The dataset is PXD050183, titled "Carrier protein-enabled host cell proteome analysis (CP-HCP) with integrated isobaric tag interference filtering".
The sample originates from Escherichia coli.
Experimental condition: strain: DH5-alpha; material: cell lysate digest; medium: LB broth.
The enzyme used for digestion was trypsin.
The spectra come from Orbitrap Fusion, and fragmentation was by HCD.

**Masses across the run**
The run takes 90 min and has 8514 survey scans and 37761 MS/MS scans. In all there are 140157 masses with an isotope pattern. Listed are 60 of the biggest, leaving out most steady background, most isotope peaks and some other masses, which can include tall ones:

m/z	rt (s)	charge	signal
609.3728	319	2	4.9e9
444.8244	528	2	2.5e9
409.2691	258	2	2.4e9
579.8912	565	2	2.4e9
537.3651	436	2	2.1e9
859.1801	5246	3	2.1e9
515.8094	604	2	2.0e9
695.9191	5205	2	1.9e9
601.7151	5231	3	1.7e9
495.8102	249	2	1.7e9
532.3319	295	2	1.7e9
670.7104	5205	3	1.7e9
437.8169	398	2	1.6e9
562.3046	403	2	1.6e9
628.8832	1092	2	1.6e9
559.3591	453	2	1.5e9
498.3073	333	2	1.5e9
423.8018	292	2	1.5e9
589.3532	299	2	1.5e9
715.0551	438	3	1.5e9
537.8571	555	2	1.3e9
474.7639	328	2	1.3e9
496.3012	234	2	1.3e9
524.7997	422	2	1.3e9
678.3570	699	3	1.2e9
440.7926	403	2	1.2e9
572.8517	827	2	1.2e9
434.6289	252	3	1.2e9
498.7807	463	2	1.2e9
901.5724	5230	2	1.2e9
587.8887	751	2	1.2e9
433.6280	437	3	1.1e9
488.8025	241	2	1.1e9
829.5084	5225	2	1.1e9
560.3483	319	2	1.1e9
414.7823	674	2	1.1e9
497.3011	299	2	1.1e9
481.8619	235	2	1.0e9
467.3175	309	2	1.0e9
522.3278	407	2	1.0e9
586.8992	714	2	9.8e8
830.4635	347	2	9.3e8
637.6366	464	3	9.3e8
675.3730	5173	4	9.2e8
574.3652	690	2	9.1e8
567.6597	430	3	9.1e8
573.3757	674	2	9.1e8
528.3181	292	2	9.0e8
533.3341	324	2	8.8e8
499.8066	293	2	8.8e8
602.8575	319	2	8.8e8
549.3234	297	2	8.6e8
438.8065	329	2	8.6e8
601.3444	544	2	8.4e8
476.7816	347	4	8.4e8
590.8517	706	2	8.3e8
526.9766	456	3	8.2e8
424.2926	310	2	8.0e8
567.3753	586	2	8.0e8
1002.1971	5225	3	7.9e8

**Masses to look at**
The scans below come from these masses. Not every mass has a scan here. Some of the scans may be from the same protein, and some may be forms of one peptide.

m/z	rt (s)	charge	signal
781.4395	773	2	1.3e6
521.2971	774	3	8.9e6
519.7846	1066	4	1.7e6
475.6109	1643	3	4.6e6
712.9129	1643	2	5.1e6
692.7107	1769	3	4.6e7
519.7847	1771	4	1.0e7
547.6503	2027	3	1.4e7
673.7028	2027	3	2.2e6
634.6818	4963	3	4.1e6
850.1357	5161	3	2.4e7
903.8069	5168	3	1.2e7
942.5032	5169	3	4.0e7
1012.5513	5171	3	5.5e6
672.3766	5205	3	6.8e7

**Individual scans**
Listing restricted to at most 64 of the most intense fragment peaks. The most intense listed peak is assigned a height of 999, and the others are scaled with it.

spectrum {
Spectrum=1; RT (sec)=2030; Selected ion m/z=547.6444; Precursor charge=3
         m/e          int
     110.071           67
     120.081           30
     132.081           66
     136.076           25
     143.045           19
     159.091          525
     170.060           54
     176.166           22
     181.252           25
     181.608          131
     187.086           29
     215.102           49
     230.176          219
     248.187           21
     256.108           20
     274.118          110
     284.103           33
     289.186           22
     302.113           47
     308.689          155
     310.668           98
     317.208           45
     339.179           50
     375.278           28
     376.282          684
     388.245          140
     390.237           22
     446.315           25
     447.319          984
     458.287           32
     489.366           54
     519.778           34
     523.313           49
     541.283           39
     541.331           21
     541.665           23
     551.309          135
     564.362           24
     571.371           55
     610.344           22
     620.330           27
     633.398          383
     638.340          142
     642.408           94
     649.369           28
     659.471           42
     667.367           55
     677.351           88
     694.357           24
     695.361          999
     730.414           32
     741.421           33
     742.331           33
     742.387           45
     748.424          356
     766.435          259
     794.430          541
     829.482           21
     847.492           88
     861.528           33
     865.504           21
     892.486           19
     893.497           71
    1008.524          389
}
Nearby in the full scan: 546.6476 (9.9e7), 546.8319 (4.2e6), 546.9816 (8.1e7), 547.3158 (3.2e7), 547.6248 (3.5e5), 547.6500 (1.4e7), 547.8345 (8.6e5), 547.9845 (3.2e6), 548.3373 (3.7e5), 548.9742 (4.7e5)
Annotated peaks: 376.282: y1, 447.319: y2, 633.398: y3, 748.424: y4, 847.492: y5, 317.208: b1, 388.245: b2, 551.309: b3, 638.340: b4, 695.361: b5, 794.430: b6, 893.497: b7, 1008.524: b8, 308.689: y3-NH3^2+, 730.414: y4-H2O, 829.482: y5-H2O, 620.330: b4-H2O, 677.351: b5-H2O, 523.313: a3, 610.344: a4, 667.367: a5, 766.435: a6, 865.504: a7, 215.102: internal VD, 136.076: imm(Y), 159.091: imm(W)
Top hit: (tmt)-SAYSGVVDWAK(tmt)
Estimated probability: 99%
Other contenders: nothing close

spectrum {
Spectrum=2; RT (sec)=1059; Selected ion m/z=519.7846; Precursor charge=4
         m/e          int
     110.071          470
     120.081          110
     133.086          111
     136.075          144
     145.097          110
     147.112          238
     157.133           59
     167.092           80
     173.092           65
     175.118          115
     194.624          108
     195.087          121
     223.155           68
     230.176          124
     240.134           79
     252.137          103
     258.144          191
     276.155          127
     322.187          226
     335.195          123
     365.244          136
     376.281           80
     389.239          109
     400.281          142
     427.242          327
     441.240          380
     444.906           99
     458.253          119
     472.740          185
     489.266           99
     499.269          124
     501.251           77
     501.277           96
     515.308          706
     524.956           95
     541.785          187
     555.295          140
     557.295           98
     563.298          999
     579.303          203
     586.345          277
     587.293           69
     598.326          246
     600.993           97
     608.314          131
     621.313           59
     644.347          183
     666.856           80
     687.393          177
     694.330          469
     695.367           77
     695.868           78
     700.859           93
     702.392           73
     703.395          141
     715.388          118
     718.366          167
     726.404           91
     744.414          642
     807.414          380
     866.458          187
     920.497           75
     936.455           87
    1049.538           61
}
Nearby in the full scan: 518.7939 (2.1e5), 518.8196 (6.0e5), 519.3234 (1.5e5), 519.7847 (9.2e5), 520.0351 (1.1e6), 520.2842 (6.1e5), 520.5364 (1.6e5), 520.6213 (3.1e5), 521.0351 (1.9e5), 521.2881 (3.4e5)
Annotated peaks: 376.281: y1, 541.785: y7^2+, 598.326: y8^2+, 666.856: y9^2+, 444.906: y9^3+, 695.367: y10^2+, 400.281: b2, 515.308: b3, 586.345: b4, 687.393: b5, 744.414: b6, 441.240: b7^2+, 555.295: b9^2+, 726.404: b6-H2O, 110.071: imm(H), 136.075: imm(Y), 695.868: y10^2+ 13C
Top hit: (tmt)-GIDATGHIDYADLEK(tmt)
Estimated probability: 99%
Other contenders: nothing close

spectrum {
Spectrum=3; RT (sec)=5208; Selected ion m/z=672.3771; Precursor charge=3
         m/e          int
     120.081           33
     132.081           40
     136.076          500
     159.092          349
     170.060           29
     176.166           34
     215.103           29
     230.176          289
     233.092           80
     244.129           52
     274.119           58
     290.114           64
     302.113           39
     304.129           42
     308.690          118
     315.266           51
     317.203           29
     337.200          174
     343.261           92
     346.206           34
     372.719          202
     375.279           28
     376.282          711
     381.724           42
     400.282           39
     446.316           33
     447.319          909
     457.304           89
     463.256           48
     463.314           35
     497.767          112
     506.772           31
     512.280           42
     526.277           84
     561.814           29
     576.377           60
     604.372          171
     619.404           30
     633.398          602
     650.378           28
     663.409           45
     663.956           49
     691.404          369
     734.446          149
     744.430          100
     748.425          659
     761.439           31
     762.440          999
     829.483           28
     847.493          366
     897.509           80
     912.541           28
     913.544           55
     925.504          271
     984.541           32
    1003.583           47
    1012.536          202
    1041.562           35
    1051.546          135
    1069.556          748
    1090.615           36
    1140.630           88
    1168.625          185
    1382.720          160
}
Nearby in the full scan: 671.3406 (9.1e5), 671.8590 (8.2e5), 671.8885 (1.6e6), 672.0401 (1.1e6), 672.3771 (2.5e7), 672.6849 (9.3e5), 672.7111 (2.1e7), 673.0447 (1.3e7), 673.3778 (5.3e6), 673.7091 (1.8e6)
Relative to scan 1, this peptide measures about 374.20 Da heavier. Shared peaks include that scan's y1, y2, y3, y4 and y5. Moved by the same mass: that scan's b1 to 691.404 (b5 here), b2 to 762.440 (b6 here), b3 to 925.504 (b7 here), b4 to 1012.536 (b8 here), b5 to 1069.556 (b9 here).
Annotated peaks: 376.282: y1, 447.319: y2, 633.398: y3, 317.203: y3^2+, 748.425: y4, 847.493: y5, 1003.583: y7, 1090.615: y8, 343.261: b1, 400.282: b2, 457.304: b3, 604.372: b4, 691.404: b5, 762.440: b6, 925.504: b7, 1012.536: b8, 1069.556: b9, 1168.625: b10, 1382.720: b12, 308.690: y3-NH3^2+, 829.483: y5-H2O, 744.430: b6-H2O, 1051.546: b9-H2O, 315.266: a1, 576.377: a4, 663.409: a5, 734.446: a6, 897.509: a7, 984.541: a8, 1041.562: a9, 1140.630: a10, 215.103: internal VD, 244.129: internal SGV, 274.119: internal DW-CO, 302.113: internal DW, 120.081: imm(F), 136.076: imm(Y), 159.092: imm(W)
Top hit: (tmt)-IGGFSAYSGVVDWAK(tmt)
Estimated probability: 99%
Other contenders: nothing close

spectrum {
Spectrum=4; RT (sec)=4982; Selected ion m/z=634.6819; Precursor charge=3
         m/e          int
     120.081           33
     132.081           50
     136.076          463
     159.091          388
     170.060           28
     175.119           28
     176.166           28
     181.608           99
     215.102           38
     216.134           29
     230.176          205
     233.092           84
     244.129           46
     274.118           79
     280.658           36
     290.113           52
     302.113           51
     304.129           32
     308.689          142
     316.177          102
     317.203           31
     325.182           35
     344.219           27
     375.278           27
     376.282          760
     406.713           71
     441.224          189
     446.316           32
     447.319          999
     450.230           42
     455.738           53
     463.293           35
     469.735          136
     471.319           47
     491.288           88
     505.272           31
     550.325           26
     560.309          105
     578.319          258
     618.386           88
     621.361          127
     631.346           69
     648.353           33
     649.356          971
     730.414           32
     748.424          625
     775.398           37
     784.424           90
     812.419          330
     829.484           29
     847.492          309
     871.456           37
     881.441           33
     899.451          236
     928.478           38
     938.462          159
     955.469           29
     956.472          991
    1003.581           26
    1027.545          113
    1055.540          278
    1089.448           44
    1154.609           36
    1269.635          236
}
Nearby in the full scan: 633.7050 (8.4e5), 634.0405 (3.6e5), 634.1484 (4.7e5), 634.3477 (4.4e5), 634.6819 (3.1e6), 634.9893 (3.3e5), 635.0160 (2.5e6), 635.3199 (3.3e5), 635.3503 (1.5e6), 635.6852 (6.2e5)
Compared with scan 3, this peptide measures about 113.09 Da lighter. Shared peaks include that scan's y1, y2, y3^2+, y4, y5 and y7. Shifted by that mass: that scan's b3 to 344.219 (b2 here), b4 to 491.288 (b3 here), b5 to 578.319 (b4 here), b6 to 649.356 (b5 here), b7 to 812.419 (b6 here).
Annotated peaks: 376.282: y1, 447.319: y2, 317.203: y3^2+, 748.424: y4, 847.492: y5, 1003.581: y7, 344.219: b2, 491.288: b3, 578.319: b4, 649.356: b5, 812.419: b6, 899.451: b7, 956.472: b8, 1055.540: b9, 1154.609: b10, 1269.635: b11, 308.689: y3-NH3^2+, 730.414: y4-H2O, 829.484: y5-H2O, 560.309: b4-H2O, 631.346: b5-H2O, 881.441: b7-H2O, 938.462: b8-H2O, 463.293: a3, 550.325: a4, 621.361: a5, 784.424: a6, 871.456: a7, 928.478: a8, 1027.545: a9, 215.102: internal VD, 244.129: internal SGV, 274.118: internal DW-CO, 302.113: internal DW, 120.081: imm(F), 136.076: imm(Y), 159.091: imm(W)
Top hit: (tmt)-GGFSAYSGVVDWAK(tmt)
Estimated probability: 99%
Other contenders: nothing close

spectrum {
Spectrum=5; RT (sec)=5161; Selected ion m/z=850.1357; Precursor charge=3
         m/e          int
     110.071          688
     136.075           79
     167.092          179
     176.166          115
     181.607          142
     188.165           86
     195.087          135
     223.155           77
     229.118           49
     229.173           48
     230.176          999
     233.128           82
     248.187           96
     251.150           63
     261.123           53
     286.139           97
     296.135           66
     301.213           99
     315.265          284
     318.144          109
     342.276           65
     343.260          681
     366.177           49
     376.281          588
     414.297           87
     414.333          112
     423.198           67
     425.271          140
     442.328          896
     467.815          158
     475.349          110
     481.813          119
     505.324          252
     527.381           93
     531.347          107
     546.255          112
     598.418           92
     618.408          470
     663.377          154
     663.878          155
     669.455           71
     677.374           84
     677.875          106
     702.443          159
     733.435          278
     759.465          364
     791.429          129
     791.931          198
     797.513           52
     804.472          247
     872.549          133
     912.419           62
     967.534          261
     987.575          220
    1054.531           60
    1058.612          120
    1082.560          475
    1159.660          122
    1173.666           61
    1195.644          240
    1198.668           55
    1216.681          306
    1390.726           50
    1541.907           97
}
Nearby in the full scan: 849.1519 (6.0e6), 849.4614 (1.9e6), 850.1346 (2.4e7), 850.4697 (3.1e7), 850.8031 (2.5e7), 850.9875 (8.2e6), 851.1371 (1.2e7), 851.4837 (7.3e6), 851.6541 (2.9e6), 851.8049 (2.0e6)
Against scan 2, this peptide measures about 472.28 Da heavier. The peaks in common include that scan's y1. Moved by the same mass: that scan's b2 to 872.549 (b6 here), b3 to 987.575 (b7 here), b4 to 1058.612 (b8 here), b5 to 1159.660 (b9 here), b6 to 1216.681 (b10 here).
Annotated peaks: 376.281: y1, 505.324: y2, 618.408: y3, 733.435: y4, 804.472: y5, 967.534: y6, 1082.560: y7, 1195.644: y8, 343.260: b1, 442.328: b2, 702.443: b4, 759.465: b5, 872.549: b6, 987.575: b7, 1058.612: b8, 1159.660: b9, 1216.681: b10, 677.374: b11^2+, 791.429: b13^2+, 1198.668: b10-H2O, 315.265: a1, 414.333: a2, 167.092: internal GH-CO, 195.087: internal GH, 223.155: internal HI-CO, 229.118: internal ID, 233.128: internal PY-CO, 251.150: internal HI, 261.123: internal PY, 286.139: internal GID, 296.135: internal TGH, 318.144: internal PYG, 366.177: internal HID, 423.198: internal GHID, 546.255: internal PYGID, 110.071: imm(H), 136.075: imm(Y), 677.875: b11^2+ 13C, 791.931: b13^2+ 13C
Top hit: (tmt)-IVPYGIDATGHIDYADLEK(tmt)
Estimated probability: 99%
Other contenders: nothing close

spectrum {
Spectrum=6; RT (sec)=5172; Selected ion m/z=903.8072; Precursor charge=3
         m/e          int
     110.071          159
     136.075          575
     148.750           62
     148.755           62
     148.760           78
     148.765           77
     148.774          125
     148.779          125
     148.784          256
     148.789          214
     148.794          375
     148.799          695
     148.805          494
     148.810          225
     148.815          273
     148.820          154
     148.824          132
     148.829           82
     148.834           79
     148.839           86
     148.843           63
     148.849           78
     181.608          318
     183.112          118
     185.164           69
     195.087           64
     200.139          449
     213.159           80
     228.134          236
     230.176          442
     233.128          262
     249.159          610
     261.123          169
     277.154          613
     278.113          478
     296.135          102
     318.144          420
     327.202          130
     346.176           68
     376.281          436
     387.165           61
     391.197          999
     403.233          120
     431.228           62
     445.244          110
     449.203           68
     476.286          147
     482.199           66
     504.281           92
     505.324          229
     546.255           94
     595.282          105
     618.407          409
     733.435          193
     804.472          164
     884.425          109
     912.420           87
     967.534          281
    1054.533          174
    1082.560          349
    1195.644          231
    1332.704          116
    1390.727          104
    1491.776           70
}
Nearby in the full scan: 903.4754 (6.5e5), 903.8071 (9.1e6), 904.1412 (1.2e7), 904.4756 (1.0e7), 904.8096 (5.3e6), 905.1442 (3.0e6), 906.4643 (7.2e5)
Relative to scan 5, this peptide measures about 161.01 Da heavier. The peaks in common include scan 5's y1, y2, y3, y4, y5, y6, y7 and y8. Shifted by that mass: scan 5's b1 to 504.281 (b4 here).
Annotated peaks: 376.281: y1, 505.324: y2, 618.407: y3, 733.435: y4, 804.472: y5, 967.534: y6, 1082.560: y7, 1195.644: y8, 1332.704: y9, 277.154: b2, 391.197: b3, 504.281: b4, 249.159: a2, 476.286: a4, 296.135: internal TGH, 318.144: internal PYG, 327.202: internal NIV, 431.228: internal PYGI, 449.203: internal YGID, 546.255: internal PYGID, 110.071: imm(H), 136.075: imm(Y)
Top hit: LYNIVPYGIDATGHIDYADLEK(tmt)
Estimated probability: 99%
Other contenders: nothing close

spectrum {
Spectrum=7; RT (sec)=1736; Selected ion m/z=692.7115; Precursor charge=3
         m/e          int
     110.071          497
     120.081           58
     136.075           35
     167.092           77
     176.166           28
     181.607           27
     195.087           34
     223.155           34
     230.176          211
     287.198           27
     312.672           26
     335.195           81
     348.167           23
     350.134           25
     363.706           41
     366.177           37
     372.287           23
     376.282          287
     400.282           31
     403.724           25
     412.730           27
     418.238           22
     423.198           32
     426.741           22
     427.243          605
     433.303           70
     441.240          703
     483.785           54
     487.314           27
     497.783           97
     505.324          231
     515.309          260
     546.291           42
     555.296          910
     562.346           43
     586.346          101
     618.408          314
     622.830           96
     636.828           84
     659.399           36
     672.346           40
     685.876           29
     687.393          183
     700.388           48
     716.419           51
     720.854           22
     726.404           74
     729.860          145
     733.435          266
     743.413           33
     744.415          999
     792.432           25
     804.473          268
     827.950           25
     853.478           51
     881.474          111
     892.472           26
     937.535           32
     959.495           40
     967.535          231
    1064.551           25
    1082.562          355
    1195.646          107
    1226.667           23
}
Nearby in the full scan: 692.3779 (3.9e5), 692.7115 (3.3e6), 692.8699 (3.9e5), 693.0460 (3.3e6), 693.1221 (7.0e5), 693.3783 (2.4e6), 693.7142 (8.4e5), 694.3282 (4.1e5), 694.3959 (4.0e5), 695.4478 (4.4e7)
The same neutral mass as scan 2, at another charge, but 11 min later. Recurring here: that scan's b2, b3, b4, b5, b6, b7^2+, b9^2+ and y1.
Annotated peaks: 376.282: y1, 505.324: y2, 618.408: y3, 733.435: y4, 804.473: y5, 967.535: y6, 1082.562: y7, 1195.646: y8, 287.198: b1, 400.282: b2, 515.309: b3, 586.346: b4, 687.393: b5, 744.415: b6, 881.474: b7, 441.240: b7^2+, 497.783: b8^2+, 555.296: b9^2+, 636.828: b10^2+, 672.346: b11^2+, 729.860: b12^2+, 716.419: y4-NH3, 1064.551: y7-H2O, 726.404: b6-H2O, 546.291: b9-H2O^2+, 720.854: b12-H2O^2+, 372.287: a2, 487.314: a3, 659.399: a5, 853.478: a7, 167.092: internal GH-CO, 195.087: internal GH, 350.134: internal DYA, 366.177: internal HID, 423.198: internal GHID, 110.071: imm(H), 136.075: imm(Y)
Top hit: (tmt)-GIDATGHIDYADLEK(tmt)
Estimated probability: 99%
Other contenders: nothing close

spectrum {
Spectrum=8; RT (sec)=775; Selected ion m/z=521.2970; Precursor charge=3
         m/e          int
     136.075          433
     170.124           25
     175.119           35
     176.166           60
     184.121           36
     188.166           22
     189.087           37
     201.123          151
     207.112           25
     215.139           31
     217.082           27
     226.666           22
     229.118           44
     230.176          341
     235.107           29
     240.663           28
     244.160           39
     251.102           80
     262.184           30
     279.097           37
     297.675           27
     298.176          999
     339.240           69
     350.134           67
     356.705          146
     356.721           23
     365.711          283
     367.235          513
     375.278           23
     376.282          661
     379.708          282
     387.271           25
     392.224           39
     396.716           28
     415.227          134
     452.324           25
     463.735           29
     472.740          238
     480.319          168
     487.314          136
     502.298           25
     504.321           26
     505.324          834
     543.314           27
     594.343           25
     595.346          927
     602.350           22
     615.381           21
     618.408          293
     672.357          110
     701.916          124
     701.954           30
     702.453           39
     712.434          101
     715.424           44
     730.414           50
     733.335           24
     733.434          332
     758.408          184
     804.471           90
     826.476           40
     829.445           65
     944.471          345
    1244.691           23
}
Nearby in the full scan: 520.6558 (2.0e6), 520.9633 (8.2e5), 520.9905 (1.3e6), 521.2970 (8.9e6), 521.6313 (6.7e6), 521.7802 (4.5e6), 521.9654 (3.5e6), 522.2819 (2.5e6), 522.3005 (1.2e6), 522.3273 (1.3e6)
Against scan 2, this peptide measures about 514.24 Da lighter. The peaks in common include scan 2's y1. Moved by the same mass, divided by the ion's charge: scan 2's b7^2+ to 184.121 (b1^2+ here), b9^2+ to 298.176 (b3^2+ here).
Annotated peaks: 376.282: y1, 505.324: y2, 618.408: y3, 733.434: y4, 804.471: y5, 367.235: b1, 184.121: b1^2+, 480.319: b2, 240.663: b2^2+, 595.346: b3, 298.176: b3^2+, 758.408: b4, 379.708: b4^2+, 829.445: b5, 415.227: b5^2+, 944.471: b6, 472.740: b6^2+, 487.314: y2-H2O, 244.160: y2-H2O^2+, 715.424: y4-H2O, 463.735: b6-H2O^2+, 339.240: a1, 452.324: a2, 730.414: a4, 201.123: internal ID-CO, 207.112: internal YA-CO, 229.118: internal ID, 235.107: internal YA, 136.075: imm(Y)
Top hit: (tmt)-HIDYADLEK(tmt)
Estimated probability: 99%
Other contenders: nothing close

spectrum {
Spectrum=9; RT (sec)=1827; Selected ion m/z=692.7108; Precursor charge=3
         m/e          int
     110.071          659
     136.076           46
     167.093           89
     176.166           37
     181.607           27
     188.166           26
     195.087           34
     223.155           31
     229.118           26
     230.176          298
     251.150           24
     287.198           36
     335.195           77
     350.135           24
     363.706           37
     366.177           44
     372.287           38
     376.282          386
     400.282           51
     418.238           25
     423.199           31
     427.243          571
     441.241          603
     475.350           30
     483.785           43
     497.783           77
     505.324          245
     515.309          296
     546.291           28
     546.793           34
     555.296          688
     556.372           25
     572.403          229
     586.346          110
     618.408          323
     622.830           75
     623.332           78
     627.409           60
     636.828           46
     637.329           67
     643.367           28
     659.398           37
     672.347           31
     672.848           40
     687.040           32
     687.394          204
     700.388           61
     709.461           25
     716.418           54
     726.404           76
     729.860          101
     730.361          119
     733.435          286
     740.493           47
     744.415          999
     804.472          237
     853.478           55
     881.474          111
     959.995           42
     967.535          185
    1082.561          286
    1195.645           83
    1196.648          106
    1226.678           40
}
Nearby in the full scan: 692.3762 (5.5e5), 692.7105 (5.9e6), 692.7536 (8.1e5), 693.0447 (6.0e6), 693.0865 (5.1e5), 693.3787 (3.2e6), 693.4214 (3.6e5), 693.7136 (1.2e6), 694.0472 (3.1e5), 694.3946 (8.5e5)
Same neutral mass as scan 2, at another charge, but 13 min later. The peaks in common include scan 2's b2, b3, b4, b5, b6, b7^2+, b9^2+ and y1.
Annotated peaks: 376.282: y1, 505.324: y2, 618.408: y3, 733.435: y4, 804.472: y5, 967.535: y6, 1082.561: y7, 1195.645: y8, 287.198: b1, 400.282: b2, 515.309: b3, 586.346: b4, 687.394: b5, 744.415: b6, 881.474: b7, 441.241: b7^2+, 497.783: b8^2+, 555.296: b9^2+, 636.828: b10^2+, 672.347: b11^2+, 729.860: b12^2+, 726.404: b6-H2O, 546.291: b9-H2O^2+, 372.287: a2, 659.398: a5, 716.418: a6, 853.478: a7, 687.040: p-NH3^3+, 167.093: internal GH-CO, 195.087: internal GH, 223.155: internal HI-CO, 229.118: internal ID, 251.150: internal HI, 350.135: internal DYA, 366.177: internal HID, 423.199: internal GHID, 110.071: imm(H), 136.076: imm(Y), 546.793: b9-H2O^2+ 13C, 637.329: b10^2+ 13C, 672.848: b11^2+ 13C, 730.361: b12^2+ 13C, 1196.648: y8 13C
Top hit: (tmt)-GIDATGHIDYADLEK(tmt)
Estimated probability: 99%
Other contenders: nothing close

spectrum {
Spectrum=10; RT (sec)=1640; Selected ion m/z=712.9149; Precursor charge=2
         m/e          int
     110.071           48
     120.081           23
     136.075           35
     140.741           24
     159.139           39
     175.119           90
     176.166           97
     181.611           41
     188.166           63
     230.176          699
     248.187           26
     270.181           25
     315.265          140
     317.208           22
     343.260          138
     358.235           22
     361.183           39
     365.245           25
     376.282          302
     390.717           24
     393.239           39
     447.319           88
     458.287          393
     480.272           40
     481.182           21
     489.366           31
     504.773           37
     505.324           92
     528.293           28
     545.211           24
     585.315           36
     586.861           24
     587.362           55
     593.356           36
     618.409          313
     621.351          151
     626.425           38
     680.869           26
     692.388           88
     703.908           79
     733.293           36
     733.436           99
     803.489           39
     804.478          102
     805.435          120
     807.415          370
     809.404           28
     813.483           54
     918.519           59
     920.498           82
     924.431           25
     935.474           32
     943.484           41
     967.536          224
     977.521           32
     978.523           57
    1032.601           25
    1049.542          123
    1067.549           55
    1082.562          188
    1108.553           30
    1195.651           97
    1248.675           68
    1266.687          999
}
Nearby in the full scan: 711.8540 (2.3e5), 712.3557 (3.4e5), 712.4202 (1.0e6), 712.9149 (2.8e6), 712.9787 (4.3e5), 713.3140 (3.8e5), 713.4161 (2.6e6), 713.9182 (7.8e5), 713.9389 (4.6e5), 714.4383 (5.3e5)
Against scan 8, this peptide measures about 137.05 Da lighter. Shared peaks include that scan's y1, y2, y3, y4 and y5. Moved by the same mass: scan 8's b2 to 343.260 (b1 here), b3 to 458.287 (b2 here), b4 to 621.351 (b3 here), b5 to 692.388 (b4 here), b6 to 807.415 (b5 here).
Annotated peaks: 376.282: y1, 505.324: y2, 618.409: y3, 733.436: y4, 804.478: y5, 967.536: y6, 1082.562: y7, 343.260: b1, 458.287: b2, 621.351: b3, 692.388: b4, 807.415: b5, 920.498: b6, 1049.542: b7, 315.265: a1, 593.356: a3, 703.908: p-H2O^2+, 136.075: imm(Y)
Top hit: (tmt)-IDYADLEK(tmt)
Estimated probability: 99%
Other contenders: nothing close

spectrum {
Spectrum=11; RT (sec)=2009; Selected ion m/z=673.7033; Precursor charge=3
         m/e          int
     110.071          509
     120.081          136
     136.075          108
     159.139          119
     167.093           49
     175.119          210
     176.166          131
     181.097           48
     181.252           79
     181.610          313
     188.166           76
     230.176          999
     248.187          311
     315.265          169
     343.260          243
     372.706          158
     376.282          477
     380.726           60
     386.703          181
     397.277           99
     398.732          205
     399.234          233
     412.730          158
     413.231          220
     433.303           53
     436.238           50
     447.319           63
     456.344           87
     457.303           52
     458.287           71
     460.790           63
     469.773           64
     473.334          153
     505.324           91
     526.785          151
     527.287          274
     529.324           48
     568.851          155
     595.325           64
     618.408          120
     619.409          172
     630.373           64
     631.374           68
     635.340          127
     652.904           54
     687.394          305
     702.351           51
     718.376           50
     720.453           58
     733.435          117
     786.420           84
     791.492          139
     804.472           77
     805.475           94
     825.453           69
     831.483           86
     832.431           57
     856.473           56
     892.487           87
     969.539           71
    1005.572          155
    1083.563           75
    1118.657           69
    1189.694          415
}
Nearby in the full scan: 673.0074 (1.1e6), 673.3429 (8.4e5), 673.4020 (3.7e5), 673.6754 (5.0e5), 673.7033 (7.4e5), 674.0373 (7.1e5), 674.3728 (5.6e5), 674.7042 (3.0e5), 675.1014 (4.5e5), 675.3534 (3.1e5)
Relative to scan 2, the neutral mass is about 57.02 Da lighter. The peaks in common include that scan's y1. Moved by the same mass: that scan's b2 to 343.260 (b1 here), b3 to 458.287 (b2 here), b4 to 529.324 (b3 here), b5 to 630.373 (b4 here), b6 to 687.394 (b5 here).
Annotated peaks: 376.282: y1, 505.324: y2, 618.408: y3, 733.435: y4, 804.472: y5, 343.260: b1, 458.287: b2, 529.324: b3, 630.373: b4, 687.394: b5, 412.730: b6^2+, 526.785: b8^2+, 315.265: a1, 110.071: imm(H), 136.075: imm(Y)
Top hit: (tmt)-IDATGHIDYADLEK(tmt)
Estimated probability: 99%
Other contenders: nothing close

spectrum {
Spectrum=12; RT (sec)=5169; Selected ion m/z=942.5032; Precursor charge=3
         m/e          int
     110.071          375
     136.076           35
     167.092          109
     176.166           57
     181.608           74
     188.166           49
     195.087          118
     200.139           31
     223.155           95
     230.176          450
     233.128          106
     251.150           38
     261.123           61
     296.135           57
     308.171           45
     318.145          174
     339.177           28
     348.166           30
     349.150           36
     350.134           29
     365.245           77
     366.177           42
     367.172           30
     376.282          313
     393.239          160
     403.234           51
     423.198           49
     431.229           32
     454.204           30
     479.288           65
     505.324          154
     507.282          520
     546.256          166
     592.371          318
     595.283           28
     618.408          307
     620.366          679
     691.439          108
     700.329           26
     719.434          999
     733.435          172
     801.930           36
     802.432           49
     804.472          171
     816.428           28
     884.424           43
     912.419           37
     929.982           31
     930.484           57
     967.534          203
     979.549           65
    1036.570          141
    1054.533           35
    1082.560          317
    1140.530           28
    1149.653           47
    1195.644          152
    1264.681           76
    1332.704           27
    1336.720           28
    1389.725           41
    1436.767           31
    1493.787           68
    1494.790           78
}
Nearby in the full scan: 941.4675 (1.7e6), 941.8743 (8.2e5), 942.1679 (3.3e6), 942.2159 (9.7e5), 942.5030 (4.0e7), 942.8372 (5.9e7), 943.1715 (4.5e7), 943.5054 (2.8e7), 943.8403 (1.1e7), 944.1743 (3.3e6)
Relative to scan 6, this peptide measures about 116.09 Da heavier. The peaks in common include scan 6's y2, y3, y4, y5, y6, y7, y8 and y9. Moved by the same mass: scan 6's b2 to 393.239 (b1 here), b3 to 507.282 (b2 here), b4 to 620.366 (b3 here).
Annotated peaks: 376.282: y1, 505.324: y2, 618.408: y3, 733.435: y4, 804.472: y5, 967.534: y6, 1082.560: y7, 1195.644: y8, 1332.704: y9, 1389.725: y10, 393.239: b1, 507.282: b2, 620.366: b3, 719.434: b4, 979.549: b6, 1036.570: b7, 1149.653: b8, 1264.681: b9, 1436.767: b11, 1493.787: b12, 929.982: b15^2+, 365.245: a1, 479.288: a2, 592.371: a3, 691.439: a4, 167.092: internal GH-CO, 195.087: internal GH, 223.155: internal HI-CO, 233.128: internal PY-CO, 251.150: internal HI, 261.123: internal PY, 296.135: internal TGH, 308.171: internal GHI, 318.145: internal PYG, 350.134: internal DYA, 366.177: internal HID, 367.172: internal ATGH, 423.198: internal GHID, 431.229: internal PYGI, 546.256: internal PYGID, 110.071: imm(H), 136.076: imm(Y), 930.484: b15^2+ 13C, 1494.790: b12 13C
Top hit: (tmt)-YNIVPYGIDATGHIDYADLEK(tmt)
Estimated probability: 99%
Other contenders: nothing close

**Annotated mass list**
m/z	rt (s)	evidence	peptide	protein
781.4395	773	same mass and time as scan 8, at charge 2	(tmt)-HIDYADLEK(tmt)	glyA
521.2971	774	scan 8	(tmt)-HIDYADLEK(tmt)	glyA
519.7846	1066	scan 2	(tmt)-GIDATGHIDYADLEK(tmt)	glyA
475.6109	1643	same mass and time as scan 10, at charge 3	(tmt)-IDYADLEK(tmt)	glyA
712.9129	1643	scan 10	(tmt)-IDYADLEK(tmt)	glyA
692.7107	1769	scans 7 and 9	(tmt)-GIDATGHIDYADLEK(tmt)	glyA
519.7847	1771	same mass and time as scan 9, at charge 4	(tmt)-GIDATGHIDYADLEK(tmt)	glyA
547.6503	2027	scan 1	(tmt)-SAYSGVVDWAK(tmt)	glyA
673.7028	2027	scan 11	(tmt)-IDATGHIDYADLEK(tmt)	glyA
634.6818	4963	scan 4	(tmt)-GGFSAYSGVVDWAK(tmt)	glyA
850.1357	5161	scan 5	(tmt)-IVPYGIDATGHIDYADLEK(tmt)	glyA
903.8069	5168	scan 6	LYNIVPYGIDATGHIDYADLEK(tmt)	glyA
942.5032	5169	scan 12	(tmt)-YNIVPYGIDATGHIDYADLEK(tmt)	glyA
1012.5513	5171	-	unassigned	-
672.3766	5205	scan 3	(tmt)-IGGFSAYSGVVDWAK(tmt)	glyA

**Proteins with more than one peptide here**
- Scans 1, 2, 3, 4, 5, 6, 7, 8, 9, 10, 11 and 12: 10 peptides of Serine hydroxymethyltransferase (glyA, Q8XA55). These scans cover residues 139-160 and 171-185 of its 417 residues.